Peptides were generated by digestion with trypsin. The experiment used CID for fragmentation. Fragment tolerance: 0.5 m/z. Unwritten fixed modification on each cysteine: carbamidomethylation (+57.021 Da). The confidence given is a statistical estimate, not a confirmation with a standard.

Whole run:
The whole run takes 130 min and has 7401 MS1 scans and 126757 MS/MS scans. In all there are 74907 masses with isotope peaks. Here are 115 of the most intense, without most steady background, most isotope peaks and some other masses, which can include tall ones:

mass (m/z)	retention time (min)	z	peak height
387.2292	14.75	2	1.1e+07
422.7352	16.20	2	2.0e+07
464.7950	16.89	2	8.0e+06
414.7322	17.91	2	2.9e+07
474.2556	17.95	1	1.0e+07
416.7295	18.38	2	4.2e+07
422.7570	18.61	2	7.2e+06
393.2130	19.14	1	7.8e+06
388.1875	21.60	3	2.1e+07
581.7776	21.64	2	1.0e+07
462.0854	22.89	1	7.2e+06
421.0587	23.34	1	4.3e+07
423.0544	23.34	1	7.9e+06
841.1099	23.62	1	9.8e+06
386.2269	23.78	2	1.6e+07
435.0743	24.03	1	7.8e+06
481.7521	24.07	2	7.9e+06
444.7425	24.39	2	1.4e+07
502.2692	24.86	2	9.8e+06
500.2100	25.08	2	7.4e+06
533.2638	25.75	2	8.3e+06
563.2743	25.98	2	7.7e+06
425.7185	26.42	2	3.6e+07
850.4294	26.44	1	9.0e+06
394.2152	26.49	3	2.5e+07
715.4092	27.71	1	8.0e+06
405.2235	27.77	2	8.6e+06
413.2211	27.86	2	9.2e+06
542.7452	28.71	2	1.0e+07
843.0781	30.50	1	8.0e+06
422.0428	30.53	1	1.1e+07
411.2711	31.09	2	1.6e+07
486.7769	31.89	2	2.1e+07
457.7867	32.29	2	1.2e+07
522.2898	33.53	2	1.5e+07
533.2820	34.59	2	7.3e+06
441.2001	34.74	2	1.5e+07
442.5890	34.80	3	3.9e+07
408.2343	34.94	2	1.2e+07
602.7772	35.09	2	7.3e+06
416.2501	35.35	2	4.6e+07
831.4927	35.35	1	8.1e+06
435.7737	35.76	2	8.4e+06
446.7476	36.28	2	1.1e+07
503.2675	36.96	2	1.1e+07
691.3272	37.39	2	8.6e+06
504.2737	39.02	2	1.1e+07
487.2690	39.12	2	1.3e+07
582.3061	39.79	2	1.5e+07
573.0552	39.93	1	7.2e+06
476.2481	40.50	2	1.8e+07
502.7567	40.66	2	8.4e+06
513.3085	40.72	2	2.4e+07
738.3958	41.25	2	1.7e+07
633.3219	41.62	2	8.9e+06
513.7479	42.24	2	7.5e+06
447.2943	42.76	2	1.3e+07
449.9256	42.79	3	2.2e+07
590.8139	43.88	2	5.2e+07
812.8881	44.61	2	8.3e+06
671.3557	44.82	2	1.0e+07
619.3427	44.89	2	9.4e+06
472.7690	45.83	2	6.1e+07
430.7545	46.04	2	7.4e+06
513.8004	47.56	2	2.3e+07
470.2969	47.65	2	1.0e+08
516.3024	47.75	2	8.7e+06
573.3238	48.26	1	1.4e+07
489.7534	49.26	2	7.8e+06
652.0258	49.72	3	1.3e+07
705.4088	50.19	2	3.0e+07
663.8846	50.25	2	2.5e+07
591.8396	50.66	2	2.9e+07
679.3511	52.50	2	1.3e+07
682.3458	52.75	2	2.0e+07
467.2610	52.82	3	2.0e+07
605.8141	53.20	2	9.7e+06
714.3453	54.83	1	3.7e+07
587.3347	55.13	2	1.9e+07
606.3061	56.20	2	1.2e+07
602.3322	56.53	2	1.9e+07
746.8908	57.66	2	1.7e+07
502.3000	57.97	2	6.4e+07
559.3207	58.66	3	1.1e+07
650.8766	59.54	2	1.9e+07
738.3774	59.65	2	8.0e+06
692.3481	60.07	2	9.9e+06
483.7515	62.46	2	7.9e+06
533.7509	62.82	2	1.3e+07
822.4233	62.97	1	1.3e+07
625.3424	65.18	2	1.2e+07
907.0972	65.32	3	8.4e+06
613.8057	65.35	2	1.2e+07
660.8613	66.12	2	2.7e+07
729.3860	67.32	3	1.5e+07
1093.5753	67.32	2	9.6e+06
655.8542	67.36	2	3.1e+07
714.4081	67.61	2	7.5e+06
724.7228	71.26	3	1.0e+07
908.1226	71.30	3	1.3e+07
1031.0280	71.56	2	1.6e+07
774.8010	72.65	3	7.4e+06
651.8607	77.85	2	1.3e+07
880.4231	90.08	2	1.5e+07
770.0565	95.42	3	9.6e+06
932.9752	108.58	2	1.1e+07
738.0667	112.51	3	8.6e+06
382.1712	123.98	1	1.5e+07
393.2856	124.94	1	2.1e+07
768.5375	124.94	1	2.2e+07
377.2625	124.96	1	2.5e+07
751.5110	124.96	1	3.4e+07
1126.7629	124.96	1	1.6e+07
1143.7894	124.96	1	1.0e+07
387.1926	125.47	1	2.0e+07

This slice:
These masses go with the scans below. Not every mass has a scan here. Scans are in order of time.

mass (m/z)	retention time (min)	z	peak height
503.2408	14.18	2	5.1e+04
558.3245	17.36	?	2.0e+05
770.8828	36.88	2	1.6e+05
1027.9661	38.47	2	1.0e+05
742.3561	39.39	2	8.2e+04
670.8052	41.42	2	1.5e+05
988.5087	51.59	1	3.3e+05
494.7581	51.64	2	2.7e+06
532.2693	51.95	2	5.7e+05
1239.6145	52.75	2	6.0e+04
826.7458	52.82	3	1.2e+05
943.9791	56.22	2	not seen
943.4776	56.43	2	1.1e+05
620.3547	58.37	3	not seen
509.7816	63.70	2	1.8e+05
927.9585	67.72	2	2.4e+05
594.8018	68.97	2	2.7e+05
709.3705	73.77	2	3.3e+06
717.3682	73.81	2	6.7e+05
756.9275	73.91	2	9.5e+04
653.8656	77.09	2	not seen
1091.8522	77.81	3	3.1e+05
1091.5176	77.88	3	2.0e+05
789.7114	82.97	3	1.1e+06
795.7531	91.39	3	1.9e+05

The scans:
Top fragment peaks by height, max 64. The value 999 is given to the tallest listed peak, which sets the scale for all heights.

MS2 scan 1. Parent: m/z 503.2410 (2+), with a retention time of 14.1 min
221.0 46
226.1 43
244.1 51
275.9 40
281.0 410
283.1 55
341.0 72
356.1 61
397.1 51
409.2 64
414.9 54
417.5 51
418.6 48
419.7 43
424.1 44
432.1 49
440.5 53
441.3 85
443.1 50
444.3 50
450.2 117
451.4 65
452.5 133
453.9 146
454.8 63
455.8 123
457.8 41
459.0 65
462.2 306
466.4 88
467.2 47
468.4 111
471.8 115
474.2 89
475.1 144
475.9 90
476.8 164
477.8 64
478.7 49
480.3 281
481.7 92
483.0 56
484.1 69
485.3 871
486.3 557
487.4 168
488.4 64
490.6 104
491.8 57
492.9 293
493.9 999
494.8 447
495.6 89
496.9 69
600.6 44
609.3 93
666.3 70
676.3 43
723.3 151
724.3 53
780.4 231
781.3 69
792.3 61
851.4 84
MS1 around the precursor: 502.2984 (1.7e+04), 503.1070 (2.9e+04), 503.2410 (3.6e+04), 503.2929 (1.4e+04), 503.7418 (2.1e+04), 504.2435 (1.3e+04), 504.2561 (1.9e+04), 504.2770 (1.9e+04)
Best candidate: GPAGGGGGSNFK (confident, 99%)
Fragment matches:
221.0 46 ?
226.1 43 b3
244.1 51 ?
275.9 40 ?
281.0 410 ?
283.1 55 b4
341.0 72 ?
356.1 61 ?
397.1 51 b6
409.2 64 ?
414.9 54 ?
417.5 51 ?
418.6 48 ?
419.7 43 ?
424.1 44 ?
432.1 49 ?
440.5 53 ?
441.3 85 ?
443.1 50 ?
444.3 50 ?
450.2 117 ?
451.4 65 ?
452.5 133 ?
453.9 146 ?
454.8 63 ?
455.8 123 ?
457.8 41 ?
459.0 65 ?
462.2 306 ?
466.4 88 ?
467.2 47 ?
468.4 111 ?
471.8 115 ?
474.2 89 ?
475.1 144 ?
475.9 90 ?
476.8 164 ?
477.8 64 ?
478.7 49 ?
480.3 281 ?
481.7 92 ?
483.0 56 ?
484.1 69 ?
485.3 871 ?
486.3 557 ?
487.4 168 ?
488.4 64 ?
490.6 104 ?
491.8 57 ?
492.9 293 ?
493.9 999 parent-H2O^2+
494.8 447 ?
495.6 89 ?
496.9 69 ?
600.6 44 ?
609.3 93 y6
666.3 70 y7
676.3 43 ?
723.3 151 y8
724.3 53 y8 isotope
780.4 231 y9
781.3 69 y9 isotope
792.3 61 ?
851.4 84 y10

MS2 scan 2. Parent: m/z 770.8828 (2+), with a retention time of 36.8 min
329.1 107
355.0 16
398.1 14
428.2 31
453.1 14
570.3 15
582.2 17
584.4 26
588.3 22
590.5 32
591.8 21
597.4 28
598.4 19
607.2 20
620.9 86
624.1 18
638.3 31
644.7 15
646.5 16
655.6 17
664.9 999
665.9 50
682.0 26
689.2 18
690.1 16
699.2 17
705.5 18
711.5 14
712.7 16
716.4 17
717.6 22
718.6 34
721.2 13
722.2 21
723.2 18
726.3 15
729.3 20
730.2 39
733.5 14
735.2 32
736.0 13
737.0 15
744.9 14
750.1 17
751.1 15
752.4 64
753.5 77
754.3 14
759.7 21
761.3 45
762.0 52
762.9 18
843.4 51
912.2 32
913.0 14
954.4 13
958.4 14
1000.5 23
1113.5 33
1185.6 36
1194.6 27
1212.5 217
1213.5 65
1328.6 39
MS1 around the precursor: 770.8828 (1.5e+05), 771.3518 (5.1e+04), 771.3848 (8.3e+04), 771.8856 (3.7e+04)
Best candidate: LVPGESEDGSAAVPGR (fairly confident, 90%)
Fragment matches:
329.1 107 y3
355.0 16 ?
398.1 14 ?
428.2 31 y4
453.1 14 ?
570.3 15 ?
582.2 17 ?
584.4 26 ?
588.3 22 ?
590.5 32 ?
591.8 21 ?
597.4 28 ?
598.4 19 ?
607.2 20 ?
620.9 86 ?
624.1 18 ?
638.3 31 ?
644.7 15 ?
646.5 16 ?
655.6 17 ?
664.9 999 y14^2+
665.9 50 ?
682.0 26 ?
689.2 18 ?
690.1 16 ?
699.2 17 ?
705.5 18 ?
711.5 14 ?
712.7 16 ?
716.4 17 ?
717.6 22 ?
718.6 34 ?
721.2 13 ?
722.2 21 ?
723.2 18 ?
726.3 15 ?
729.3 20 ?
730.2 39 ?
733.5 14 ?
735.2 32 ?
736.0 13 ?
737.0 15 ?
744.9 14 ?
750.1 17 ?
751.1 15 ?
752.4 64 ?
753.5 77 ?
754.3 14 ?
759.7 21 ?
761.3 45 ?
762.0 52 parent-H2O^2+
762.9 18 ?
843.4 51 ?
912.2 32 ?
913.0 14 ?
954.4 13 ?
958.4 14 ?
1000.5 23 ?
1113.5 33 b12
1185.6 36 ?
1194.6 27 b13-H2O
1212.5 217 b13
1213.5 65 ?
1328.6 39 y14

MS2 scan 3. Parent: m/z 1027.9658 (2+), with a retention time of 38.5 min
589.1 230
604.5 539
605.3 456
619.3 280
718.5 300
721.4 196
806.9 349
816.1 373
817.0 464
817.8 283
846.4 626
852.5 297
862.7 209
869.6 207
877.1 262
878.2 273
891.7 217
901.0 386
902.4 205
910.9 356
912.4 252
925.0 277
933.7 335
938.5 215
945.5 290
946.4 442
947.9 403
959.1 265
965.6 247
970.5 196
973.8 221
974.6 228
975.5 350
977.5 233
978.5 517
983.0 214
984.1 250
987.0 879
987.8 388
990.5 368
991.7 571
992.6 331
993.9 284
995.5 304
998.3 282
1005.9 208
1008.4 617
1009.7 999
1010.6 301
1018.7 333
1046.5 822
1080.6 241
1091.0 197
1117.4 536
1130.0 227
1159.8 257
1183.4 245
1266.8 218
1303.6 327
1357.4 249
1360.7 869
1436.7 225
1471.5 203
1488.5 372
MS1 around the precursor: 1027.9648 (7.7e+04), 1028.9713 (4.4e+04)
Best candidate: STQSYQGGEAAEQVEVTDR (confident, 99%)
Fragment matches:
589.1 230 ?
604.5 539 ?
605.3 456 ?
619.3 280 y5
718.5 300 y6
721.4 196 ?
806.9 349 ?
816.1 373 ?
817.0 464 ?
817.8 283 ?
846.4 626 y7
852.5 297 ?
862.7 209 ?
869.6 207 ?
877.1 262 ?
878.2 273 ?
891.7 217 ?
901.0 386 ?
902.4 205 ?
910.9 356 ?
912.4 252 ?
925.0 277 ?
933.7 335 ?
938.5 215 b9
945.5 290 ?
946.4 442 ?
947.9 403 ?
959.1 265 ?
965.6 247 ?
970.5 196 ?
973.8 221 ?
974.6 228 ?
975.5 350 y8
977.5 233 ?
978.5 517 ?
983.0 214 ?
984.1 250 ?
987.0 879 ?
987.8 388 ?
990.5 368 ?
991.7 571 ?
992.6 331 ?
993.9 284 ?
995.5 304 ?
998.3 282 ?
1005.9 208 ?
1008.4 617 ?
1009.7 999 ?
1010.6 301 ?
1018.7 333 parent-H2O^2+
1046.5 822 y9
1080.6 241 b11
1091.0 197 ?
1117.4 536 y10
1130.0 227 ?
1159.8 257 ?
1183.4 245 ?
1266.8 218 ?
1303.6 327 y12
1357.4 249 ?
1360.7 869 y13
1436.7 225 b14
1471.5 203 ?
1488.5 372 y14

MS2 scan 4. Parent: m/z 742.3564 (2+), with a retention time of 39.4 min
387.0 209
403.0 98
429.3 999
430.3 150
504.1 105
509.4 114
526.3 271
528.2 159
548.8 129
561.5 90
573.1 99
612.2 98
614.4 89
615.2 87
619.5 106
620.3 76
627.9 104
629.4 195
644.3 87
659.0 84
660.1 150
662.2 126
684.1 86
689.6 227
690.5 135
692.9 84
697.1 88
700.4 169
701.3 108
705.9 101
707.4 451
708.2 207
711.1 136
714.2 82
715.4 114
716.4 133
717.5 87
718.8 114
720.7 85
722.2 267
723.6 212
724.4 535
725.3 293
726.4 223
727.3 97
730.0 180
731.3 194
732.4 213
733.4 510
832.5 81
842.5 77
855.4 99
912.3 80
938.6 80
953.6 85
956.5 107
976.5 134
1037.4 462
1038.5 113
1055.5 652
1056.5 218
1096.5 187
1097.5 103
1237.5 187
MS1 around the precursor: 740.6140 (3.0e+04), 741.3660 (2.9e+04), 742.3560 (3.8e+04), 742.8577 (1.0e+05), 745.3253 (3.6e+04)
Best candidate: FVDSDQYTVPQGK (fairly confident, 90%)
Fragment matches:
387.0 209 ?
403.0 98 ?
429.3 999 y4
430.3 150 y4 isotope
504.1 105 ?
509.4 114 ?
526.3 271 ?
528.2 159 y5
548.8 129 ?
561.5 90 ?
573.1 99 ?
612.2 98 ?
614.4 89 ?
615.2 87 ?
619.5 106 ?
620.3 76 ?
627.9 104 ?
629.4 195 y6
644.3 87 ?
659.0 84 ?
660.1 150 ?
662.2 126 ?
684.1 86 ?
689.6 227 ?
690.5 135 ?
692.9 84 ?
697.1 88 ?
700.4 169 ?
701.3 108 ?
705.9 101 ?
707.4 451 ?
708.2 207 ?
711.1 136 ?
714.2 82 ?
715.4 114 ?
716.4 133 ?
717.5 87 ?
718.8 114 ?
720.7 85 ?
722.2 267 ?
723.6 212 ?
724.4 535 ?
725.3 293 ?
726.4 223 ?
727.3 97 ?
730.0 180 ?
731.3 194 ?
732.4 213 ?
733.4 510 parent-H2O^2+
832.5 81 ?
842.5 77 ?
855.4 99 b7
912.3 80 ?
938.6 80 ?
953.6 85 ?
956.5 107 b8
976.5 134 ?
1037.4 462 b9-H2O
1038.5 113 ?
1055.5 652 b9
1056.5 218 b9 isotope
1096.5 187 ?
1097.5 103 ?
1237.5 187 y11

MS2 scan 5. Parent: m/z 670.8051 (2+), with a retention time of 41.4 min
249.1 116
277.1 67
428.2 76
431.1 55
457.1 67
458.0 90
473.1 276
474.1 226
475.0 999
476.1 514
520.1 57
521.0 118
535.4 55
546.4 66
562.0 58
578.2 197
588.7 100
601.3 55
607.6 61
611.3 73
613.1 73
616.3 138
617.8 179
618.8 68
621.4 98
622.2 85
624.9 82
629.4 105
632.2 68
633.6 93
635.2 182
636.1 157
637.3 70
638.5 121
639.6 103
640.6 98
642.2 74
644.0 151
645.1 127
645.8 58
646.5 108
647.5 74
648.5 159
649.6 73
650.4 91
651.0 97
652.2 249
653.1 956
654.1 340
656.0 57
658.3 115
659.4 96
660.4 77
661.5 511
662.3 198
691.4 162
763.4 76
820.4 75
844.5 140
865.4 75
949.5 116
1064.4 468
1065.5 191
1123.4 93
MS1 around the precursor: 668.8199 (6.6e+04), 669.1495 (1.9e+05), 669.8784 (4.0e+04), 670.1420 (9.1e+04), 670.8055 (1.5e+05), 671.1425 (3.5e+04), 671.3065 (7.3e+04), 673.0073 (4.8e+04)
Best candidate: LYDEELCEAAK (confident, 99%)
Fragment matches:
249.1 116 a2
277.1 67 b2
428.2 76 ?
431.1 55 ?
457.1 67 ?
458.0 90 ?
473.1 276 ?
474.1 226 ?
475.0 999 y8^2+
476.1 514 ?
520.1 57 ?
521.0 118 b4
535.4 55 ?
546.4 66 ?
562.0 58 ?
578.2 197 y5
588.7 100 ?
601.3 55 ?
607.6 61 ?
611.3 73 ?
613.1 73 ?
616.3 138 ?
617.8 179 ?
618.8 68 ?
621.4 98 ?
622.2 85 ?
624.9 82 ?
629.4 105 ?
632.2 68 b5-H2O
633.6 93 ?
635.2 182 ?
636.1 157 ?
637.3 70 ?
638.5 121 ?
639.6 103 ?
640.6 98 ?
642.2 74 ?
644.0 151 ?
645.1 127 ?
645.8 58 ?
646.5 108 ?
647.5 74 ?
648.5 159 ?
649.6 73 ?
650.4 91 b5
651.0 97 ?
652.2 249 ?
653.1 956 ?
654.1 340 ?
656.0 57 ?
658.3 115 ?
659.4 96 ?
660.4 77 ?
661.5 511 parent-H2O^2+
662.3 198 ?
691.4 162 y6
763.4 76 b6
820.4 75 y7
844.5 140 ?
865.4 75 ?
949.5 116 y8
1064.4 468 y9
1065.5 191 y9 isotope
1123.4 93 b9

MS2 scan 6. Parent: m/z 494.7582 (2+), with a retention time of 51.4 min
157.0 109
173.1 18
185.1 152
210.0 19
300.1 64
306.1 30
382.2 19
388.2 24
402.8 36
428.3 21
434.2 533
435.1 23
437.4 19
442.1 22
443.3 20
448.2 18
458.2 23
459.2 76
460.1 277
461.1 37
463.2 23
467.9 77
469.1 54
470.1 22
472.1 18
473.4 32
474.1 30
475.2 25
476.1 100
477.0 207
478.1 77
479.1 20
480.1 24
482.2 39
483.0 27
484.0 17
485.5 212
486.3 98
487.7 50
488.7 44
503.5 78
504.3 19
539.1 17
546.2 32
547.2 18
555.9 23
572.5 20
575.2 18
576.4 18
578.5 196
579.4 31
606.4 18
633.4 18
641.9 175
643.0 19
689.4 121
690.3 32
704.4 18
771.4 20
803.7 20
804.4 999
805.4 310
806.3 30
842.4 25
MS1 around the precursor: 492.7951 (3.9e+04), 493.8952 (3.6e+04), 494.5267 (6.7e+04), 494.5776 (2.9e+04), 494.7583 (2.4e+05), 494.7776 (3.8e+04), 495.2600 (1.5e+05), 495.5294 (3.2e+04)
Best candidate: AIDWDGLAK (confident, 99%)
Fragment matches:
157.0 109 a2
173.1 18 ?
185.1 152 b2
210.0 19 ?
300.1 64 b3
306.1 30 ?
382.2 19 ?
388.2 24 ?
402.8 36 y7^2+
428.3 21 ?
434.2 533 ?
435.1 23 ?
437.4 19 ?
442.1 22 ?
443.3 20 ?
448.2 18 ?
458.2 23 a4
459.2 76 y8^2+
460.1 277 ?
461.1 37 ?
463.2 23 ?
467.9 77 ?
469.1 54 ?
470.1 22 ?
472.1 18 ?
473.4 32 ?
474.1 30 ?
475.2 25 ?
476.1 100 ?
477.0 207 ?
478.1 77 ?
479.1 20 ?
480.1 24 ?
482.2 39 ?
483.0 27 ?
484.0 17 ?
485.5 212 ?
486.3 98 ?
487.7 50 ?
488.7 44 ?
503.5 78 ?
504.3 19 ?
539.1 17 ?
546.2 32 ?
547.2 18 ?
555.9 23 ?
572.5 20 ?
575.2 18 ?
576.4 18 ?
578.5 196 ?
579.4 31 ?
606.4 18 ?
633.4 18 ?
641.9 175 ?
643.0 19 ?
689.4 121 y6
690.3 32 y6 isotope
704.4 18 ?
771.4 20 b7
803.7 20 ?
804.4 999 y7
805.4 310 y7 isotope
806.3 30 ?
842.4 25 b8

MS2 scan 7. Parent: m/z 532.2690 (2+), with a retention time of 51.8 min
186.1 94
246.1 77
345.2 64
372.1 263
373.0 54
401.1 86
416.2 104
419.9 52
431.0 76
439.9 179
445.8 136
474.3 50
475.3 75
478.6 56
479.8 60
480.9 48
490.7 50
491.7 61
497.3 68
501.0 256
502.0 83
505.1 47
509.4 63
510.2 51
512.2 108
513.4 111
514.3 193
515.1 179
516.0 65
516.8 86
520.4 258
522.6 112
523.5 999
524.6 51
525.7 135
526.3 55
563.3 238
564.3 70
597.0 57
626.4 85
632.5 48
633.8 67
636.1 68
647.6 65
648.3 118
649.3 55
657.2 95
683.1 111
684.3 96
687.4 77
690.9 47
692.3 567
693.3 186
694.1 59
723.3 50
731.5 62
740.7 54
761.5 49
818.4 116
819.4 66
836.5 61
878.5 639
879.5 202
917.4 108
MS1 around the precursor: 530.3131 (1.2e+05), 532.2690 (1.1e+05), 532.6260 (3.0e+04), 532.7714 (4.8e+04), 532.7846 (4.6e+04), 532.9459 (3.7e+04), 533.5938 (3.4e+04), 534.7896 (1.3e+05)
Best candidate: NAWEFAVAR (confident, 99%)
Fragment matches:
186.1 94 b2
246.1 77 y2
345.2 64 y3
372.1 263 b3
373.0 54 b3 isotope
401.1 86 ?
416.2 104 y4
419.9 52 ?
431.0 76 ?
439.9 179 y7^2+
445.8 136 ?
474.3 50 ?
475.3 75 y8^2+
478.6 56 ?
479.8 60 ?
480.9 48 ?
490.7 50 ?
491.7 61 ?
497.3 68 ?
501.0 256 b4
502.0 83 b4 isotope
505.1 47 ?
509.4 63 ?
510.2 51 ?
512.2 108 ?
513.4 111 ?
514.3 193 ?
515.1 179 ?
516.0 65 ?
516.8 86 ?
520.4 258 ?
522.6 112 ?
523.5 999 parent-H2O^2+
524.6 51 ?
525.7 135 ?
526.3 55 ?
563.3 238 y5
564.3 70 y5 isotope
597.0 57 ?
626.4 85 ?
632.5 48 ?
633.8 67 ?
636.1 68 ?
647.6 65 ?
648.3 118 b5
649.3 55 b5 isotope
657.2 95 ?
683.1 111 ?
684.3 96 ?
687.4 77 ?
690.9 47 ?
692.3 567 y6
693.3 186 y6 isotope
694.1 59 ?
723.3 50 ?
731.5 62 ?
740.7 54 ?
761.5 49 ?
818.4 116 b7
819.4 66 b7 isotope
836.5 61 ?
878.5 639 y7
879.5 202 y7 isotope
917.4 108 ?

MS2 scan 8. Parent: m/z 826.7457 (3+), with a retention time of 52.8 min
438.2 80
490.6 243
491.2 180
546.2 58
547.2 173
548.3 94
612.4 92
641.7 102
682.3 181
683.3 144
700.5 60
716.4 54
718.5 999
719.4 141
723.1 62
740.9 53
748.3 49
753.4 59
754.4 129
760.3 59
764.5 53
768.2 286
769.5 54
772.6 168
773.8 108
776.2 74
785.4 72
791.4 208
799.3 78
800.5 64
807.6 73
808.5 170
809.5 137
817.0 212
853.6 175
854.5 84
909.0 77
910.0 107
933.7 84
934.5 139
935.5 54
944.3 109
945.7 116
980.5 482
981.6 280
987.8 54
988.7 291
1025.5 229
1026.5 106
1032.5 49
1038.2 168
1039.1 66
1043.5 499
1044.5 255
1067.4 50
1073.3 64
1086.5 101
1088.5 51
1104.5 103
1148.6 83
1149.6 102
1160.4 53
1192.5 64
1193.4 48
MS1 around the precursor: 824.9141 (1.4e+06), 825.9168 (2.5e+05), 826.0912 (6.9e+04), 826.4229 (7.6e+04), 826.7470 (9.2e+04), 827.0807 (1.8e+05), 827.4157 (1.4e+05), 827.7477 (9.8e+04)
Best candidate: TVEAIEETAVPAASEPEAAPAAEPK (fairly confident, 90%)
Fragment matches:
438.2 80 ?
490.6 243 ?
491.2 180 ?
546.2 58 ?
547.2 173 ?
548.3 94 ?
612.4 92 y6
641.7 102 b13^2+
682.3 181 ?
683.3 144 y7
700.5 60 ?
716.4 54 ?
718.5 999 y15^2+
719.4 141 ?
723.1 62 ?
740.9 53 b15-H2O^2+
748.3 49 ?
753.4 59 ?
754.4 129 y8
760.3 59 ?
764.5 53 ?
768.2 286 y16^2+
769.5 54 ?
772.6 168 ?
773.8 108 ?
776.2 74 ?
785.4 72 ?
791.4 208 ?
799.3 78 ?
800.5 64 ?
807.6 73 ?
808.5 170 ?
809.5 137 ?
817.0 212 ?
853.6 175 ?
854.5 84 ?
909.0 77 ?
910.0 107 ?
933.7 84 ?
934.5 139 ?
935.5 54 ?
944.3 109 ?
945.7 116 ?
980.5 482 y10
981.6 280 y10 isotope
987.8 54 ?
988.7 291 ?
1025.5 229 b10-H2O
1026.5 106 b10-H2O isotope
1032.5 49 ?
1038.2 168 ?
1039.1 66 ?
1043.5 499 b10
1044.5 255 b10 isotope
1067.4 50 ?
1073.3 64 ?
1086.5 101 ?
1088.5 51 ?
1104.5 103 ?
1148.6 83 ?
1149.6 102 ?
1160.4 53 ?
1192.5 64 ?
1193.4 48 ?

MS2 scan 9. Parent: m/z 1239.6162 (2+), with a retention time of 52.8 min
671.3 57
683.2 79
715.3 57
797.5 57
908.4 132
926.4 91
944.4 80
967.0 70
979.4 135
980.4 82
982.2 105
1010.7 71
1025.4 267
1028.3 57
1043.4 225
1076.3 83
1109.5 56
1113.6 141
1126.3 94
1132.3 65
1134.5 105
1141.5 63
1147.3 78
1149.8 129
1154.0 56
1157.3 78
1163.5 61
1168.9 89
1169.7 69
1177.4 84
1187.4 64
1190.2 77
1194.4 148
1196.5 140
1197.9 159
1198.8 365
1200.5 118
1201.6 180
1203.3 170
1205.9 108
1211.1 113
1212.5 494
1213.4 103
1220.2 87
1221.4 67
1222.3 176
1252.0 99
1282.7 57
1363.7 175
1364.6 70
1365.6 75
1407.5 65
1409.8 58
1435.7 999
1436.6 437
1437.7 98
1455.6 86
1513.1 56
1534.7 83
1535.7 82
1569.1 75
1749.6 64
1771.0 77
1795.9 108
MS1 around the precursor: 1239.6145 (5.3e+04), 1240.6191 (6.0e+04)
Best candidate: TVEAIEETAVPAASEPEAAPAAEPK (fairly confident, 90%)
Fragment matches:
671.3 57 ?
683.2 79 y7
715.3 57 ?
797.5 57 ?
908.4 132 ?
926.4 91 b9-H2O
944.4 80 b9
967.0 70 ?
979.4 135 ?
980.4 82 ?
982.2 105 ?
1010.7 71 ?
1025.4 267 b10-H2O
1028.3 57 ?
1043.4 225 b10
1076.3 83 ?
1109.5 56 y11
1113.6 141 ?
1126.3 94 ?
1132.3 65 ?
1134.5 105 ?
1141.5 63 ?
1147.3 78 ?
1149.8 129 ?
1154.0 56 ?
1157.3 78 ?
1163.5 61 ?
1168.9 89 ?
1169.7 69 ?
1177.4 84 ?
1187.4 64 ?
1190.2 77 ?
1194.4 148 ?
1196.5 140 y12
1197.9 159 ?
1198.8 365 ?
1200.5 118 ?
1201.6 180 ?
1203.3 170 ?
1205.9 108 ?
1211.1 113 ?
1212.5 494 ?
1213.4 103 ?
1220.2 87 ?
1221.4 67 ?
1222.3 176 ?
1252.0 99 ?
1282.7 57 b13
1363.7 175 ?
1364.6 70 ?
1365.6 75 ?
1407.5 65 ?
1409.8 58 ?
1435.7 999 y15
1436.6 437 y15 isotope
1437.7 98 ?
1455.6 86 ?
1513.1 56 ?
1534.7 83 y16
1535.7 82 y16 isotope
1569.1 75 ?
1749.6 64 ?
1771.0 77 ?
1795.9 108 b18

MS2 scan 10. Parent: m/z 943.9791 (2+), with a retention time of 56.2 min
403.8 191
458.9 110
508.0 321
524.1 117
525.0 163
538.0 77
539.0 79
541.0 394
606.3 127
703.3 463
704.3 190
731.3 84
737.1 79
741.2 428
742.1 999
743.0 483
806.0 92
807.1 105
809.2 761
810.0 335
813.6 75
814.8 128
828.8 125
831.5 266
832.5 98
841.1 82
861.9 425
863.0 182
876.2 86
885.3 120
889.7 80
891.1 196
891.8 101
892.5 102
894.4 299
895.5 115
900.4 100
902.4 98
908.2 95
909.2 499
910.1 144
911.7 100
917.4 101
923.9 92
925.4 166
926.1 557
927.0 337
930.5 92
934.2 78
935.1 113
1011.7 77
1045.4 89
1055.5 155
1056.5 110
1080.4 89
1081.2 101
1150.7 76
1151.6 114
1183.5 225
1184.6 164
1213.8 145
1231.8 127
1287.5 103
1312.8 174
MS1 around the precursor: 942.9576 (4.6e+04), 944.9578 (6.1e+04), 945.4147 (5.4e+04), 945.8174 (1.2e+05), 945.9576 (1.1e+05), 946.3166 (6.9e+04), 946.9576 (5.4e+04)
Best candidate: AEGEVILEDVQPSAVSSR with an M+1 precursor (leaning, 70%); else other (doubtful, 30%)
Fragment matches:
403.8 191 ?
458.9 110 ?
508.0 321 ?
524.1 117 ?
525.0 163 ?
538.0 77 ?
539.0 79 ?
541.0 394 ?
606.3 127 y6
703.3 463 y7
704.3 190 y7 isotope
731.3 84 ?
737.1 79 ?
741.2 428 ?
742.1 999 ?
743.0 483 ?
806.0 92 ?
807.1 105 ?
809.2 761 ?
810.0 335 ?
813.6 75 ?
814.8 128 ?
828.8 125 ?
831.5 266 y8
832.5 98 y8 isotope
841.1 82 ?
861.9 425 ?
863.0 182 ?
876.2 86 ?
885.3 120 ?
889.7 80 ?
891.1 196 ?
891.8 101 ?
892.5 102 ?
894.4 299 ?
895.5 115 ?
900.4 100 ?
902.4 98 ?
908.2 95 y17^2+
909.2 499 ?
910.1 144 ?
911.7 100 ?
917.4 101 ?
923.9 92 ?
925.4 166 ?
926.1 557 ?
927.0 337 ?
930.5 92 y9
934.2 78 ?
935.1 113 ?
1011.7 77 ?
1045.4 89 y10
1055.5 155 b10
1056.5 110 b10 isotope
1080.4 89 ?
1081.2 101 ?
1150.7 76 ?
1151.6 114 ?
1183.5 225 b11
1184.6 164 b11 isotope
1213.8 145 ?
1231.8 127 ?
1287.5 103 y12
1312.8 174 ?

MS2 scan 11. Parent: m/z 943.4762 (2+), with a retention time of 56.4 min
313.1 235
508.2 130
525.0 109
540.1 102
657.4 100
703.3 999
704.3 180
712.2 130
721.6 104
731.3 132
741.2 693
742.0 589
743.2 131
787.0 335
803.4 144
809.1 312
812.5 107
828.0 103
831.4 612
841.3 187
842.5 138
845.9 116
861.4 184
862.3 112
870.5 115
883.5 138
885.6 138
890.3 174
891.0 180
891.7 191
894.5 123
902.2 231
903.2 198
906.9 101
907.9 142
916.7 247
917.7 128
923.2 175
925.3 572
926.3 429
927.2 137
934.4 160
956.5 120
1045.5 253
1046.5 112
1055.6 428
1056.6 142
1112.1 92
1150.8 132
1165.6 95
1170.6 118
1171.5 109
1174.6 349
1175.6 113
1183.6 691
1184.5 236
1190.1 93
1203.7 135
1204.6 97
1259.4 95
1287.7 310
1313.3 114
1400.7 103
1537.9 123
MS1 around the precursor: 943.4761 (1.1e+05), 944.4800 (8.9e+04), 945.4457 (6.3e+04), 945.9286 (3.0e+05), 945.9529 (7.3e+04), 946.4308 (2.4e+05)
Best candidate: AEGEVILEDVQPSAVSSR (confident, 99%)
Fragment matches:
313.1 235 ?
508.2 130 ?
525.0 109 ?
540.1 102 ?
657.4 100 ?
703.3 999 y7
704.3 180 y7 isotope
712.2 130 b7
721.6 104 ?
731.3 132 ?
741.2 693 ?
742.0 589 ?
743.2 131 ?
787.0 335 ?
803.4 144 ?
809.1 312 ?
812.5 107 ?
828.0 103 ?
831.4 612 y8
841.3 187 b8
842.5 138 ?
845.9 116 ?
861.4 184 ?
862.3 112 ?
870.5 115 ?
883.5 138 ?
885.6 138 ?
890.3 174 ?
891.0 180 ?
891.7 191 ?
894.5 123 ?
902.2 231 ?
903.2 198 ?
906.9 101 ?
907.9 142 y17^2+
916.7 247 ?
917.7 128 ?
923.2 175 ?
925.3 572 ?
926.3 429 ?
927.2 137 ?
934.4 160 parent-H2O^2+
956.5 120 b9
1045.5 253 y10
1046.5 112 y10 isotope
1055.6 428 b10
1056.6 142 b10 isotope
1112.1 92 ?
1150.8 132 ?
1165.6 95 b11-H2O
1170.6 118 ?
1171.5 109 ?
1174.6 349 y11
1175.6 113 y11 isotope
1183.6 691 b11
1184.5 236 b11 isotope
1190.1 93 ?
1203.7 135 ?
1204.6 97 ?
1259.4 95 ?
1287.7 310 y12
1313.3 114 ?
1400.7 103 y13
1537.9 123 b15

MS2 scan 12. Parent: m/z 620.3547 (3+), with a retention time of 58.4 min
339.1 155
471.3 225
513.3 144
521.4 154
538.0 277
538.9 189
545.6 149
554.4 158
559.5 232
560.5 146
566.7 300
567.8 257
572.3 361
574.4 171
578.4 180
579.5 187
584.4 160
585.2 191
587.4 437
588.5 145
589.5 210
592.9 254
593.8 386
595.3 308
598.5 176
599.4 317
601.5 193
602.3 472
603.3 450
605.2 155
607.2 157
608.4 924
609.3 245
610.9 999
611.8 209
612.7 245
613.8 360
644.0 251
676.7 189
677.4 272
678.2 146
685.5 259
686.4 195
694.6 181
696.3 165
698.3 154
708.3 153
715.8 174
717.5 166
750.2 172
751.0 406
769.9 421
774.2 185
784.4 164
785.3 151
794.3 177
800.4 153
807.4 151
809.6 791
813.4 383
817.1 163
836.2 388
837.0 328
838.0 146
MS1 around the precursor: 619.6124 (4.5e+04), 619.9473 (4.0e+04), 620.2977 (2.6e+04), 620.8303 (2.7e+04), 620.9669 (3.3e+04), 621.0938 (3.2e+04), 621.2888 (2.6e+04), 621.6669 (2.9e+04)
Best candidate: VYTHSYPLIVLTPAGVK with an M+1 precursor (tentative, 60%); else other (tentative, 40%)
Fragment matches:
339.1 155 ?
471.3 225 y5
513.3 144 ?
521.4 154 ?
538.0 277 b9^2+
538.9 189 ?
545.6 149 ?
554.4 158 ?
559.5 232 ?
560.5 146 ?
566.7 300 ?
567.8 257 ?
572.3 361 y6
574.4 171 ?
578.4 180 ?
579.5 187 ?
584.4 160 ?
585.2 191 ?
587.4 437 b10^2+
588.5 145 ?
589.5 210 ?
592.9 254 ?
593.8 386 ?
595.3 308 ?
598.5 176 ?
599.4 317 ?
601.5 193 ?
602.3 472 ?
603.3 450 ?
605.2 155 ?
607.2 157 ?
608.4 924 ?
609.3 245 ?
610.9 999 ?
611.8 209 ?
612.7 245 ?
613.8 360 ?
644.0 251 b11^2+
676.7 189 ?
677.4 272 ?
678.2 146 ?
685.5 259 y7 or b12-H2O^2+
686.4 195 ?
694.6 181 b12^2+
696.3 165 ?
698.3 154 ?
708.3 153 ?
715.8 174 ?
717.5 166 ?
750.2 172 ?
751.0 406 ?
769.9 421 ?
774.2 185 ?
784.4 164 y8
785.3 151 ?
794.3 177 ?
800.4 153 ?
807.4 151 ?
809.6 791 ?
813.4 383 ?
817.1 163 ?
836.2 388 ?
837.0 328 ?
838.0 146 ?

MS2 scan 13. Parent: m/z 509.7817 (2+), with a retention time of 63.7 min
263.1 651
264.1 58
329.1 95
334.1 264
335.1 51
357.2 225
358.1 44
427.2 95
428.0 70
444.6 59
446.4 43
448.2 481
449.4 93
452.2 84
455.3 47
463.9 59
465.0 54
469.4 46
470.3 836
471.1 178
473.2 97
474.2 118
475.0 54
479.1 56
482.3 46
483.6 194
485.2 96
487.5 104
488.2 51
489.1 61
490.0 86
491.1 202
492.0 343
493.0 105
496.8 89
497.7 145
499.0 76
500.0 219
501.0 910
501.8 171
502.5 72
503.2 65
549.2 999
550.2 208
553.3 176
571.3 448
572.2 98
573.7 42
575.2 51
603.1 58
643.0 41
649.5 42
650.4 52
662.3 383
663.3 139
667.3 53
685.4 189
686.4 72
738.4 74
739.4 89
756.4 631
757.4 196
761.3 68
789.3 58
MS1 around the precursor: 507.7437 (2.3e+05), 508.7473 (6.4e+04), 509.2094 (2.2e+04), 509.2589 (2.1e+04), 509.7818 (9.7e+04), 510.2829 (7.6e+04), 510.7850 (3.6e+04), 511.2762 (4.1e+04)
Best candidate: VSAVLTNAPF (confident, 99%)
Fragment matches:
263.1 651 y2
264.1 58 ?
329.1 95 a4
334.1 264 y3
335.1 51 ?
357.2 225 b4
358.1 44 b4 isotope
427.2 95 ?
428.0 70 ?
444.6 59 ?
446.4 43 ?
448.2 481 y4
449.4 93 y4 isotope
452.2 84 b5-H2O
455.3 47 ?
463.9 59 ?
465.0 54 ?
469.4 46 ?
470.3 836 b5
471.1 178 b5 isotope
473.2 97 ?
474.2 118 ?
475.0 54 ?
479.1 56 ?
482.3 46 ?
483.6 194 ?
485.2 96 ?
487.5 104 ?
488.2 51 ?
489.1 61 ?
490.0 86 ?
491.1 202 ?
492.0 343 ?
493.0 105 ?
496.8 89 ?
497.7 145 ?
499.0 76 ?
500.0 219 ?
501.0 910 parent-H2O^2+
501.8 171 ?
502.5 72 ?
503.2 65 ?
549.2 999 y5
550.2 208 y5 isotope
553.3 176 b6-H2O
571.3 448 b6
572.2 98 b6 isotope
573.7 42 ?
575.2 51 ?
603.1 58 ?
643.0 41 ?
649.5 42 ?
650.4 52 ?
662.3 383 y6
663.3 139 y6 isotope
667.3 53 b7-H2O
685.4 189 b7
686.4 72 b7 isotope
738.4 74 b8-H2O
739.4 89 b8-NH3
756.4 631 b8
757.4 196 b8 isotope
761.3 68 y7
789.3 58 ?

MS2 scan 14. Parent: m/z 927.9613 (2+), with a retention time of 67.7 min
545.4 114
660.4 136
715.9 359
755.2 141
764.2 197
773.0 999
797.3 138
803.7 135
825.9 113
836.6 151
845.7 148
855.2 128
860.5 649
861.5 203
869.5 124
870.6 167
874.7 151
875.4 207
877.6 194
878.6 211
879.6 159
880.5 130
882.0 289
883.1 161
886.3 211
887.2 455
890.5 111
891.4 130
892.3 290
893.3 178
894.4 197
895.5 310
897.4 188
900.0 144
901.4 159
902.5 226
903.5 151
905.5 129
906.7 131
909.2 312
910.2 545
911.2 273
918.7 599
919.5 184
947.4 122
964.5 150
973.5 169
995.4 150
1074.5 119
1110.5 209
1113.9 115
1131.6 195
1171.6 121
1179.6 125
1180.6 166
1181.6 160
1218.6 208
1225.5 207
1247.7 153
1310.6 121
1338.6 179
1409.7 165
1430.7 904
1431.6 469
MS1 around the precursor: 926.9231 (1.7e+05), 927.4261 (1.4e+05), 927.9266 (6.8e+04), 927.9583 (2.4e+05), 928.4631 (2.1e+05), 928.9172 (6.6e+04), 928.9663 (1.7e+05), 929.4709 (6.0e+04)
Best candidate: FYNPDSGTISLDGVEIK (confident, 99%)
Fragment matches:
545.4 114 y5
660.4 136 y6
715.9 359 y14^2+
755.2 141 ?
764.2 197 b7-NH3
773.0 999 y15^2+
797.3 138 ?
803.7 135 ?
825.9 113 ?
836.6 151 ?
845.7 148 ?
855.2 128 ?
860.5 649 y8
861.5 203 y8 isotope
869.5 124 ?
870.6 167 ?
874.7 151 ?
875.4 207 ?
877.6 194 ?
878.6 211 ?
879.6 159 ?
880.5 130 ?
882.0 289 ?
883.1 161 ?
886.3 211 ?
887.2 455 ?
890.5 111 ?
891.4 130 ?
892.3 290 ?
893.3 178 ?
894.4 197 ?
895.5 310 ?
897.4 188 ?
900.0 144 ?
901.4 159 ?
902.5 226 ?
903.5 151 ?
905.5 129 ?
906.7 131 ?
909.2 312 ?
910.2 545 ?
911.2 273 ?
918.7 599 parent-H2O^2+
919.5 184 ?
947.4 122 ?
964.5 150 ?
973.5 169 y9
995.4 150 b9
1074.5 119 y10
1110.5 209 ?
1113.9 115 ?
1131.6 195 y11
1171.6 121 ?
1179.6 125 ?
1180.6 166 ?
1181.6 160 ?
1218.6 208 y12
1225.5 207 ?
1247.7 153 ?
1310.6 121 b12
1338.6 179 ?
1409.7 165 ?
1430.7 904 y14
1431.6 469 y14 isotope

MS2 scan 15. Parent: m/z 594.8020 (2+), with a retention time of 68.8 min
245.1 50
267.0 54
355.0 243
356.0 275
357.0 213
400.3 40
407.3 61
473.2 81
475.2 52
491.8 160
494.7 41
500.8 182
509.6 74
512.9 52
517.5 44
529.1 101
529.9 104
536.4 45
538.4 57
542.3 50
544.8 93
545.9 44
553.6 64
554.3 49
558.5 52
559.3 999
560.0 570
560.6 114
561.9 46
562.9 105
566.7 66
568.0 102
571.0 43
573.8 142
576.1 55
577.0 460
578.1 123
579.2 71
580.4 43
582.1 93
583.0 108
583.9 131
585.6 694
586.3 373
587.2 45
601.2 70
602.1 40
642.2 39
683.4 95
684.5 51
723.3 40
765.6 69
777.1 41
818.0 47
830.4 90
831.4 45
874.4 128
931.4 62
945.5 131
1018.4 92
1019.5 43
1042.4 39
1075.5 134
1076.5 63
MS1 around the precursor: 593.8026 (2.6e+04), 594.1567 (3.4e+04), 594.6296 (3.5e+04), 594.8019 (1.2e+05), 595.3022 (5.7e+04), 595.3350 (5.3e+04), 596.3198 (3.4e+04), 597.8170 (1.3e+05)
Best candidate: IGSTM(+15.99)FELFK (leaning, 70%); else IGSTM(+15.99)FEIFK (doubtful, 30%)
The sequence fits with Ile and with Leu.
Fragment matches (top candidate):
245.1 50 ?
267.0 54 ?
355.0 243 ?
356.0 275 ?
357.0 213 ?
400.3 40 ?
407.3 61 y3
473.2 81 ?
475.2 52 ?
491.8 160 ?
494.7 41 ?
500.8 182 y8-H2O^2+
509.6 74 ?
512.9 52 ?
517.5 44 ?
529.1 101 ?
529.9 104 ?
536.4 45 y4
538.4 57 y9^2+
542.3 50 ?
544.8 93 ?
545.9 44 ?
553.6 64 ?
554.3 49 ?
558.5 52 ?
559.3 999 ?
560.0 570 ?
560.6 114 ?
561.9 46 ?
562.9 105 ?
566.7 66 ?
568.0 102 ?
571.0 43 ?
573.8 142 ?
576.1 55 ?
577.0 460 ?
578.1 123 ?
579.2 71 ?
580.4 43 ?
582.1 93 ?
583.0 108 ?
583.9 131 ?
585.6 694 parent-H2O^2+
586.3 373 ?
587.2 45 ?
601.2 70 ?
602.1 40 ?
642.2 39 ?
683.4 95 y5
684.5 51 y5 isotope
723.3 40 ?
765.6 69 ?
777.1 41 ?
818.0 47 ?
830.4 90 y6
831.4 45 y6 isotope
874.4 128 ?
931.4 62 y7
945.5 131 ?
1018.4 92 y8
1019.5 43 y8 isotope
1042.4 39 b9
1075.5 134 y9
1076.5 63 y9 isotope

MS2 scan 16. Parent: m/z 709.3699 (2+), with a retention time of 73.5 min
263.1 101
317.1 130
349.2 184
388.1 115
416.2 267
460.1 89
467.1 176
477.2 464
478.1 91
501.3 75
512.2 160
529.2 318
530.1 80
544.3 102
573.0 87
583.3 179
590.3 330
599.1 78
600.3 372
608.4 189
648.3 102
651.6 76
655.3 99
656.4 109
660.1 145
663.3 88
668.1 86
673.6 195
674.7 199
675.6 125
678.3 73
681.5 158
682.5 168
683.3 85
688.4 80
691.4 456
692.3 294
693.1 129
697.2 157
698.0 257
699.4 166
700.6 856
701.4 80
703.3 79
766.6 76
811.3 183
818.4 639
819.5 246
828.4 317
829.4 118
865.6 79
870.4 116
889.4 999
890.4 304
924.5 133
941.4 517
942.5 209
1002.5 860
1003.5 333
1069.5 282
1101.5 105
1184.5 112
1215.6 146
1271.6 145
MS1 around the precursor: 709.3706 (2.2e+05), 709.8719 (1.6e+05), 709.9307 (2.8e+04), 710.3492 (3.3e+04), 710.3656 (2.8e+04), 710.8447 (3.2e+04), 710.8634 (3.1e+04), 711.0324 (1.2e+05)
Best candidate: AMNVLADILQDSK (confident, 99%)
Fragment matches:
263.1 101 ?
317.1 130 b3
349.2 184 y3
388.1 115 a4
416.2 267 b4
460.1 89 y4-NH3
467.1 176 ?
477.2 464 y4
478.1 91 y4 isotope
501.3 75 a5
512.2 160 b5-NH3
529.2 318 b5
530.1 80 b5 isotope
544.3 102 ?
573.0 87 ?
583.3 179 b6-NH3
590.3 330 y5
599.1 78 ?
600.3 372 b6
608.4 189 y11^2+
648.3 102 ?
651.6 76 ?
655.3 99 ?
656.4 109 ?
660.1 145 ?
663.3 88 ?
668.1 86 ?
673.6 195 ?
674.7 199 ?
675.6 125 ?
678.3 73 ?
681.5 158 ?
682.5 168 ?
683.3 85 ?
688.4 80 ?
691.4 456 ?
692.3 294 ?
693.1 129 ?
697.2 157 ?
698.0 257 ?
699.4 166 ?
700.6 856 parent-H2O^2+
701.4 80 ?
703.3 79 y6
766.6 76 ?
811.3 183 b8-NH3
818.4 639 y7
819.5 246 y7 isotope
828.4 317 b8
829.4 118 b8 isotope
865.6 79 ?
870.4 116 ?
889.4 999 y8
890.4 304 y8 isotope
924.5 133 b9-NH3
941.4 517 b9
942.5 209 b9 isotope
1002.5 860 y9
1003.5 333 y9 isotope
1069.5 282 b10
1101.5 105 y10
1184.5 112 b11
1215.6 146 y11
1271.6 145 b12

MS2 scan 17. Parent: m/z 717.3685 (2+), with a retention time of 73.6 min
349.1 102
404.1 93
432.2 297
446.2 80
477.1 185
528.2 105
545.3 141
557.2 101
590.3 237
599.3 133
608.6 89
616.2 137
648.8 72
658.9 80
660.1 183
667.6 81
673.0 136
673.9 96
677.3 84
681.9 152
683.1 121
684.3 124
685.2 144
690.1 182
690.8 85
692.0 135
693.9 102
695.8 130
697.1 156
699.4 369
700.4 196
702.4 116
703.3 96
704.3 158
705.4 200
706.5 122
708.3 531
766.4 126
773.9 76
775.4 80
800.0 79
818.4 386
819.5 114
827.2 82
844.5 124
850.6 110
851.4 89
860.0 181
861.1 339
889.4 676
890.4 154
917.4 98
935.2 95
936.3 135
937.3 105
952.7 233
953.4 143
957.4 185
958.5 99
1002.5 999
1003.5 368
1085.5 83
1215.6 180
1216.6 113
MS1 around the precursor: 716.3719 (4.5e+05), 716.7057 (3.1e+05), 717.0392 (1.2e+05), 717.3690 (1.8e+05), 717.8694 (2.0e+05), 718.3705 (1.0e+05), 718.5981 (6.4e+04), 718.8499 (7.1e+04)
Compared with scan 16, the neutral mass is about 16.00 Da heavier. The peaks in common include that scan's y3, y4, y5, y7, y8, y9 and y11. Moved by the same mass: scan 16's b4 to 432.2, b5 to 545.3, b6 to 616.2, b8 to 844.5, b9 to 957.4.
Best candidate: AM(+15.99)NVLADILQDSK (confident, 99%)
Fragment matches:
349.1 102 y3
404.1 93 a4
432.2 297 b4
446.2 80 ?
477.1 185 y4
528.2 105 b5-NH3
545.3 141 b5
557.2 101 ?
590.3 237 y5
599.3 133 b6-NH3
608.6 89 ?
616.2 137 b6
648.8 72 ?
658.9 80 ?
660.1 183 ?
667.6 81 ?
673.0 136 ?
673.9 96 ?
677.3 84 ?
681.9 152 y12^2+
683.1 121 ?
684.3 124 ?
685.2 144 ?
690.1 182 ?
690.8 85 ?
692.0 135 ?
693.9 102 ?
695.8 130 ?
697.1 156 ?
699.4 369 ?
700.4 196 ?
702.4 116 ?
703.3 96 ?
704.3 158 ?
705.4 200 ?
706.5 122 ?
708.3 531 parent-H2O^2+
766.4 126 ?
773.9 76 ?
775.4 80 ?
800.0 79 ?
818.4 386 y7
819.5 114 y7 isotope
827.2 82 ?
844.5 124 b8
850.6 110 ?
851.4 89 ?
860.0 181 ?
861.1 339 ?
889.4 676 y8
890.4 154 y8 isotope
917.4 98 ?
935.2 95 ?
936.3 135 ?
937.3 105 ?
952.7 233 ?
953.4 143 ?
957.4 185 b9
958.5 99 b9 isotope
1002.5 999 y9
1003.5 368 y9 isotope
1085.5 83 b10
1215.6 180 y11
1216.6 113 y11 isotope

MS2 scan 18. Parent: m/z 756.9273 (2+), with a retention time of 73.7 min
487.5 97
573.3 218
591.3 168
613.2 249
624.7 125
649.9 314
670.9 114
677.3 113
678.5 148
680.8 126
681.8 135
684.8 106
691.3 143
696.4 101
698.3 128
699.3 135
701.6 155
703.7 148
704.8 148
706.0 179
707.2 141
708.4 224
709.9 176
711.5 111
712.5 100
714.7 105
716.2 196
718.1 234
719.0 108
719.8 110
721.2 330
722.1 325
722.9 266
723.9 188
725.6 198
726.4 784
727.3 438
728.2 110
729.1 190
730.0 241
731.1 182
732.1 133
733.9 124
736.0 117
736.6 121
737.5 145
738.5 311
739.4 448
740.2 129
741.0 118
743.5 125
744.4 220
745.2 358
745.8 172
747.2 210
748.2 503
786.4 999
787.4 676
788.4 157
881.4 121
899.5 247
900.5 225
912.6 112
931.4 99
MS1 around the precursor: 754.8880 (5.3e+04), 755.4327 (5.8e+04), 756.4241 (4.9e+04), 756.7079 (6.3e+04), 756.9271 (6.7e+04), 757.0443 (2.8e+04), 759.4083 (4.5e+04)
Best candidate: none found

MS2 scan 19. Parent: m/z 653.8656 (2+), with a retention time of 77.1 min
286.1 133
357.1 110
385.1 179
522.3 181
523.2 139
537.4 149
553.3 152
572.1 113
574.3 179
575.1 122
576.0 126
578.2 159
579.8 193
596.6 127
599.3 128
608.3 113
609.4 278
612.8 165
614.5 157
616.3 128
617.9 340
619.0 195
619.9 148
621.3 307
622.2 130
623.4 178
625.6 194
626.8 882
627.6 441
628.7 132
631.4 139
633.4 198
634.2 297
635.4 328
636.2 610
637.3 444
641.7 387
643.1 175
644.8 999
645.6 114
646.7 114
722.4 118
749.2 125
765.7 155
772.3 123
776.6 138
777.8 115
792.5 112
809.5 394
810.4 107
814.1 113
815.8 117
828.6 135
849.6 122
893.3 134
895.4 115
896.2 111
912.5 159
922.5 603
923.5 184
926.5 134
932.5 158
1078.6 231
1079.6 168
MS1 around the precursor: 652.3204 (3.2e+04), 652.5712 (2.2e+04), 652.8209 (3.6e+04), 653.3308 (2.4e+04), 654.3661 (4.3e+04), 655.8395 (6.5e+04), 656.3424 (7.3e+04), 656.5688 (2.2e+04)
Best candidate: VEGVISLSDIFK (confident, 99%)
Fragment matches:
286.1 133 b3
357.1 110 a4
385.1 179 b4
522.3 181 y4
523.2 139 ?
537.4 149 ?
553.3 152 ?
572.1 113 ?
574.3 179 ?
575.1 122 ?
576.0 126 ?
578.2 159 ?
579.8 193 ?
596.6 127 ?
599.3 128 ?
608.3 113 ?
609.4 278 y5
612.8 165 ?
614.5 157 ?
616.3 128 ?
617.9 340 ?
619.0 195 ?
619.9 148 ?
621.3 307 ?
622.2 130 ?
623.4 178 ?
625.6 194 ?
626.8 882 ?
627.6 441 ?
628.7 132 ?
631.4 139 ?
633.4 198 ?
634.2 297 ?
635.4 328 ?
636.2 610 ?
637.3 444 ?
641.7 387 ?
643.1 175 ?
644.8 999 parent-H2O^2+
645.6 114 ?
646.7 114 ?
722.4 118 y6
749.2 125 ?
765.7 155 ?
772.3 123 ?
776.6 138 ?
777.8 115 ?
792.5 112 ?
809.5 394 y7
810.4 107 y7 isotope
814.1 113 ?
815.8 117 ?
828.6 135 ?
849.6 122 ?
893.3 134 ?
895.4 115 ?
896.2 111 ?
912.5 159 ?
922.5 603 y8
923.5 184 y8 isotope
926.5 134 ?
932.5 158 ?
1078.6 231 y10
1079.6 168 y10 isotope

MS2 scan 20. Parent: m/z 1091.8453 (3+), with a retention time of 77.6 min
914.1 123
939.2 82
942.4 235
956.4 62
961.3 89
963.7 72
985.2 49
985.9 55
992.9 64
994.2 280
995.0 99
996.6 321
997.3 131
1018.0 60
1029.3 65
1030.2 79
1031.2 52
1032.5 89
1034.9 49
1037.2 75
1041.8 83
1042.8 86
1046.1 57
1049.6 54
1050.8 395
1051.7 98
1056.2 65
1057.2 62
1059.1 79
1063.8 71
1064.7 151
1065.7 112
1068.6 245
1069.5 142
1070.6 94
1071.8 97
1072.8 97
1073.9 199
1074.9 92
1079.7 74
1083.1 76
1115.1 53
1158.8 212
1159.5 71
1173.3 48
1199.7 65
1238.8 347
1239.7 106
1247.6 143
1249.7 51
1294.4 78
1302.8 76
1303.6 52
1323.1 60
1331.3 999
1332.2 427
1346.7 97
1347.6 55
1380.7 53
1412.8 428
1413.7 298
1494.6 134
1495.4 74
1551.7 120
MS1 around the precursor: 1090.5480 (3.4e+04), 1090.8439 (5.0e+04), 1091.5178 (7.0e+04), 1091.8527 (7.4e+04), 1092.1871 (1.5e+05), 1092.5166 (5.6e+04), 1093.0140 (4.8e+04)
Best candidate: EGVYYGQCSEICGTNHAFMPIVVEAVTLK with an M+1 precursor (doubtful, 25%); else EGVYYGQ(+0.98)CSEICGTNHAFMPIVVEAVTLK (doubtful, 20%); else EGVYYGQCSEICGTN(+0.98)HAFMPIVVEAVTLK (doubtful, 10%); else other (tentative, 45%)
Fragment matches (top candidate):
914.1 123 y17^2+
939.2 82 ?
942.4 235 y25^3+
956.4 62 ?
961.3 89 ?
963.7 72 ?
985.2 49 ?
985.9 55 ?
992.9 64 ?
994.2 280 y18^2+
995.0 99 ?
996.6 321 y26^3+
997.3 131 ?
1018.0 60 ?
1029.3 65 ?
1030.2 79 ?
1031.2 52 ?
1032.5 89 ?
1034.9 49 ?
1037.2 75 ?
1041.8 83 ?
1042.8 86 ?
1046.1 57 ?
1049.6 54 ?
1050.8 395 y19^2+
1051.7 98 ?
1056.2 65 ?
1057.2 62 ?
1059.1 79 ?
1063.8 71 ?
1064.7 151 ?
1065.7 112 ?
1068.6 245 y10
1069.5 142 y10 isotope
1070.6 94 ?
1071.8 97 ?
1072.8 97 ?
1073.9 199 ?
1074.9 92 ?
1079.7 74 ?
1083.1 76 ?
1115.1 53 y20^2+
1158.8 212 y21^2+
1159.5 71 ?
1173.3 48 ?
1199.7 65 y11
1238.8 347 y22^2+
1239.7 106 ?
1247.6 143 ?
1249.7 51 ?
1294.4 78 ?
1302.8 76 y23^2+
1303.6 52 ?
1323.1 60 ?
1331.3 999 y24^2+
1332.2 427 ?
1346.7 97 y12
1347.6 55 y12 isotope
1380.7 53 ?
1412.8 428 y25^2+
1413.7 298 ?
1494.6 134 y26^2+
1495.4 74 ?
1551.7 120 ?

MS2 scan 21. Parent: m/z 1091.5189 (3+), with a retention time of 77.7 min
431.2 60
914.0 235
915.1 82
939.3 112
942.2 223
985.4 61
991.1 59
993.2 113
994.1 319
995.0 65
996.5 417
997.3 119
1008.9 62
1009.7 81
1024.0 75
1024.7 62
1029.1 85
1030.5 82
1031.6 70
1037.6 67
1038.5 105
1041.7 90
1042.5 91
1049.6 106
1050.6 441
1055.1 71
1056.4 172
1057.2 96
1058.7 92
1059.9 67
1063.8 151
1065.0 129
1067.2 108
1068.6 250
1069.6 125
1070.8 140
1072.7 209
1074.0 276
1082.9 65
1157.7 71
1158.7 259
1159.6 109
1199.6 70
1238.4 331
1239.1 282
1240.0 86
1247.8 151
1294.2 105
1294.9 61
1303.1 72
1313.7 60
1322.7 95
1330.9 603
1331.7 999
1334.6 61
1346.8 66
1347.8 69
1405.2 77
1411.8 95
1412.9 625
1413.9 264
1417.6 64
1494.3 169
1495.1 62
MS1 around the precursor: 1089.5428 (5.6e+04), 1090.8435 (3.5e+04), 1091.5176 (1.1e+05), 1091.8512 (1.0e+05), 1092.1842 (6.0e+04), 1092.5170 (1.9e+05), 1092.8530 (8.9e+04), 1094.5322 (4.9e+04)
Best candidate: EGVYYGQCSEICGTNHAFMPIVVEAVTLK (fairly confident, 90%)
Fragment matches:
431.2 60 b4-H2O
914.0 235 y17^2+
915.1 82 ?
939.3 112 b8-H2O
942.2 223 y25^3+
985.4 61 ?
991.1 59 ?
993.2 113 ?
994.1 319 y18^2+
995.0 65 ?
996.5 417 y26^3+
997.3 119 ?
1008.9 62 ?
1009.7 81 ?
1024.0 75 ?
1024.7 62 ?
1029.1 85 ?
1030.5 82 ?
1031.6 70 ?
1037.6 67 b18^2+
1038.5 105 ?
1041.7 90 y19-H2O^2+
1042.5 91 ?
1049.6 106 ?
1050.6 441 y19^2+
1055.1 71 ?
1056.4 172 ?
1057.2 96 ?
1058.7 92 ?
1059.9 67 ?
1063.8 151 ?
1065.0 129 ?
1067.2 108 ?
1068.6 250 y10
1069.6 125 y10 isotope
1070.8 140 ?
1072.7 209 ?
1074.0 276 ?
1082.9 65 ?
1157.7 71 ?
1158.7 259 y21^2+
1159.6 109 ?
1199.6 70 y11
1238.4 331 y22^2+
1239.1 282 ?
1240.0 86 ?
1247.8 151 ?
1294.2 105 ?
1294.9 61 ?
1303.1 72 y23^2+
1313.7 60 ?
1322.7 95 ?
1330.9 603 y24^2+
1331.7 999 ?
1334.6 61 ?
1346.8 66 y12
1347.8 69 y12 isotope
1405.2 77 ?
1411.8 95 ?
1412.9 625 y25^2+
1413.9 264 ?
1417.6 64 y13
1494.3 169 y26^2+
1495.1 62 ?

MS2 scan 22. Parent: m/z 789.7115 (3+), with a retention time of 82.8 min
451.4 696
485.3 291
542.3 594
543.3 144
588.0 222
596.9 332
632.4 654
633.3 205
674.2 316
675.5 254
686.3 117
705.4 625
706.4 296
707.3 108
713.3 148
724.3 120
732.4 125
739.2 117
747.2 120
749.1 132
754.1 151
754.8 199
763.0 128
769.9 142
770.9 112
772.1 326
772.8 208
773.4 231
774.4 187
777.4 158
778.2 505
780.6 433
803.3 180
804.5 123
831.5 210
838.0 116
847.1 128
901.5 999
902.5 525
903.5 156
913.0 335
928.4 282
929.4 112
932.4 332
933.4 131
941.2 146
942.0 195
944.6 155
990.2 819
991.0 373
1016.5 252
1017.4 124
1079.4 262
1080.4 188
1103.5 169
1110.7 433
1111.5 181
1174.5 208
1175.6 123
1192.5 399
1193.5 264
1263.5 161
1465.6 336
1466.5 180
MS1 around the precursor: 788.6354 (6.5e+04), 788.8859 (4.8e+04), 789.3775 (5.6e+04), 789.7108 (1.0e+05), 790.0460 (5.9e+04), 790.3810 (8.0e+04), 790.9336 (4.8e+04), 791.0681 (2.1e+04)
Best candidate: no peptide assigned

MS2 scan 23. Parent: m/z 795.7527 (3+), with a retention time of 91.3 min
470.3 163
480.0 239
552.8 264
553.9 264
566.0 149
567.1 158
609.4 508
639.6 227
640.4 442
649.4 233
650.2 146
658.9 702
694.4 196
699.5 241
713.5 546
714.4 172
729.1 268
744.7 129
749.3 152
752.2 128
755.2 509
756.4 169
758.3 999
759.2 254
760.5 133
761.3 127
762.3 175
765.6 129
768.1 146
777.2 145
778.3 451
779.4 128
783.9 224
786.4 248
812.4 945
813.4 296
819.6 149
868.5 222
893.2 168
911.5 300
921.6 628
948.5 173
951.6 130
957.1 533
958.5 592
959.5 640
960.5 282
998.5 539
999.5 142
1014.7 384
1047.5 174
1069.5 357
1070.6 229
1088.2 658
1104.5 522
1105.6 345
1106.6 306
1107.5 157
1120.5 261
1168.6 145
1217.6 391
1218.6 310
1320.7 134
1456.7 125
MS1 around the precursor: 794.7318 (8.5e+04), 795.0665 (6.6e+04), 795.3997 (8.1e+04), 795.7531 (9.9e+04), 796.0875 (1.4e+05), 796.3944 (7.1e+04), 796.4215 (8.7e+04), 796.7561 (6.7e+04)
Best candidate: LPFDAGFEAVGIVASVGDAVSHVK (confident, 99%)
Fragment matches:
470.3 163 y4
480.0 239 y15^3+
552.8 264 ?
553.9 264 ?
566.0 149 ?
567.1 158 ?
609.4 508 b12^2+
639.6 227 ?
640.4 442 y6
649.4 233 ?
650.2 146 ?
658.9 702 b13^2+
694.4 196 b14^2+
699.5 241 ?
713.5 546 ?
714.4 172 ?
729.1 268 b15-H2O^2+
744.7 129 ?
749.3 152 ?
752.2 128 ?
755.2 509 y7 or y16^2+
756.4 169 ?
758.3 999 y23^3+
759.2 254 ?
760.5 133 ?
761.3 127 ?
762.3 175 ?
765.6 129 ?
768.1 146 ?
777.2 145 ?
778.3 451 ?
779.4 128 ?
783.9 224 ?
786.4 248 ?
812.4 945 y8
813.4 296 y8 isotope
819.6 149 y17^2+
868.5 222 ?
893.2 168 y18^2+
911.5 300 y9
921.6 628 y19^2+
948.5 173 b9
951.6 130 ?
957.1 533 y20^2+
958.5 592 b20^2+
959.5 640 ?
960.5 282 ?
998.5 539 y10
999.5 142 y10 isotope
1014.7 384 y21^2+
1047.5 174 b10
1069.5 357 y11
1070.6 229 ?
1088.2 658 y22^2+
1104.5 522 b11
1105.6 345 b11 isotope
1106.6 306 ?
1107.5 157 ?
1120.5 261 b23^2+
1168.6 145 y12
1217.6 391 b12
1218.6 310 b12 isotope
1320.7 134 y14-H2O
1456.7 125 b15-H2O

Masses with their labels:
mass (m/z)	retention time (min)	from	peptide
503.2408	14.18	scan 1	GPAGGGGGSNFK
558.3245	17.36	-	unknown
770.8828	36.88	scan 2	LVPGESEDGSAAVPGR
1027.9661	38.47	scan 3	STQSYQGGEAAEQVEVTDR
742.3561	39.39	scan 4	FVDSDQYTVPQGK
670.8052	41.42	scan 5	LYDEELCEAAK
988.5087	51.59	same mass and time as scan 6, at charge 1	AIDWDGLAK
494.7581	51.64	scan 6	AIDWDGLAK
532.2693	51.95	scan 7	NAWEFAVAR
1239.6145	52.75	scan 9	TVEAIEETAVPAASEPEAAPAAEPK
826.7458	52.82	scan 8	TVEAIEETAVPAASEPEAAPAAEPK
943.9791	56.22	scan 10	AEGEVILEDVQPSAVSSR with an M+1 precursor (uncertain)
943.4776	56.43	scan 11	AEGEVILEDVQPSAVSSR
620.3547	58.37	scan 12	VYTHSYPLIVLTPAGVK with an M+1 precursor (uncertain)
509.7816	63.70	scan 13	VSAVLTNAPF
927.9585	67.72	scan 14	FYNPDSGTISLDGVEIK
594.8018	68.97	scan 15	IGSTM(+15.99)FELFK (I or L uncertain)
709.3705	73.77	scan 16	AMNVLADILQDSK
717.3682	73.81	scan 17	AM(+15.99)NVLADILQDSK
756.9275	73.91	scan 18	unknown
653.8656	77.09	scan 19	VEGVISLSDIFK
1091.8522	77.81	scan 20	EGVYYGQCSEICGTNHAFMPIVVEAVTLK with an M+1 precursor (only a guess)
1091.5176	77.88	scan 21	EGVYYGQCSEICGTNHAFMPIVVEAVTLK
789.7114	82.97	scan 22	unknown
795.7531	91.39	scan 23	LPFDAGFEAVGIVASVGDAVSHVK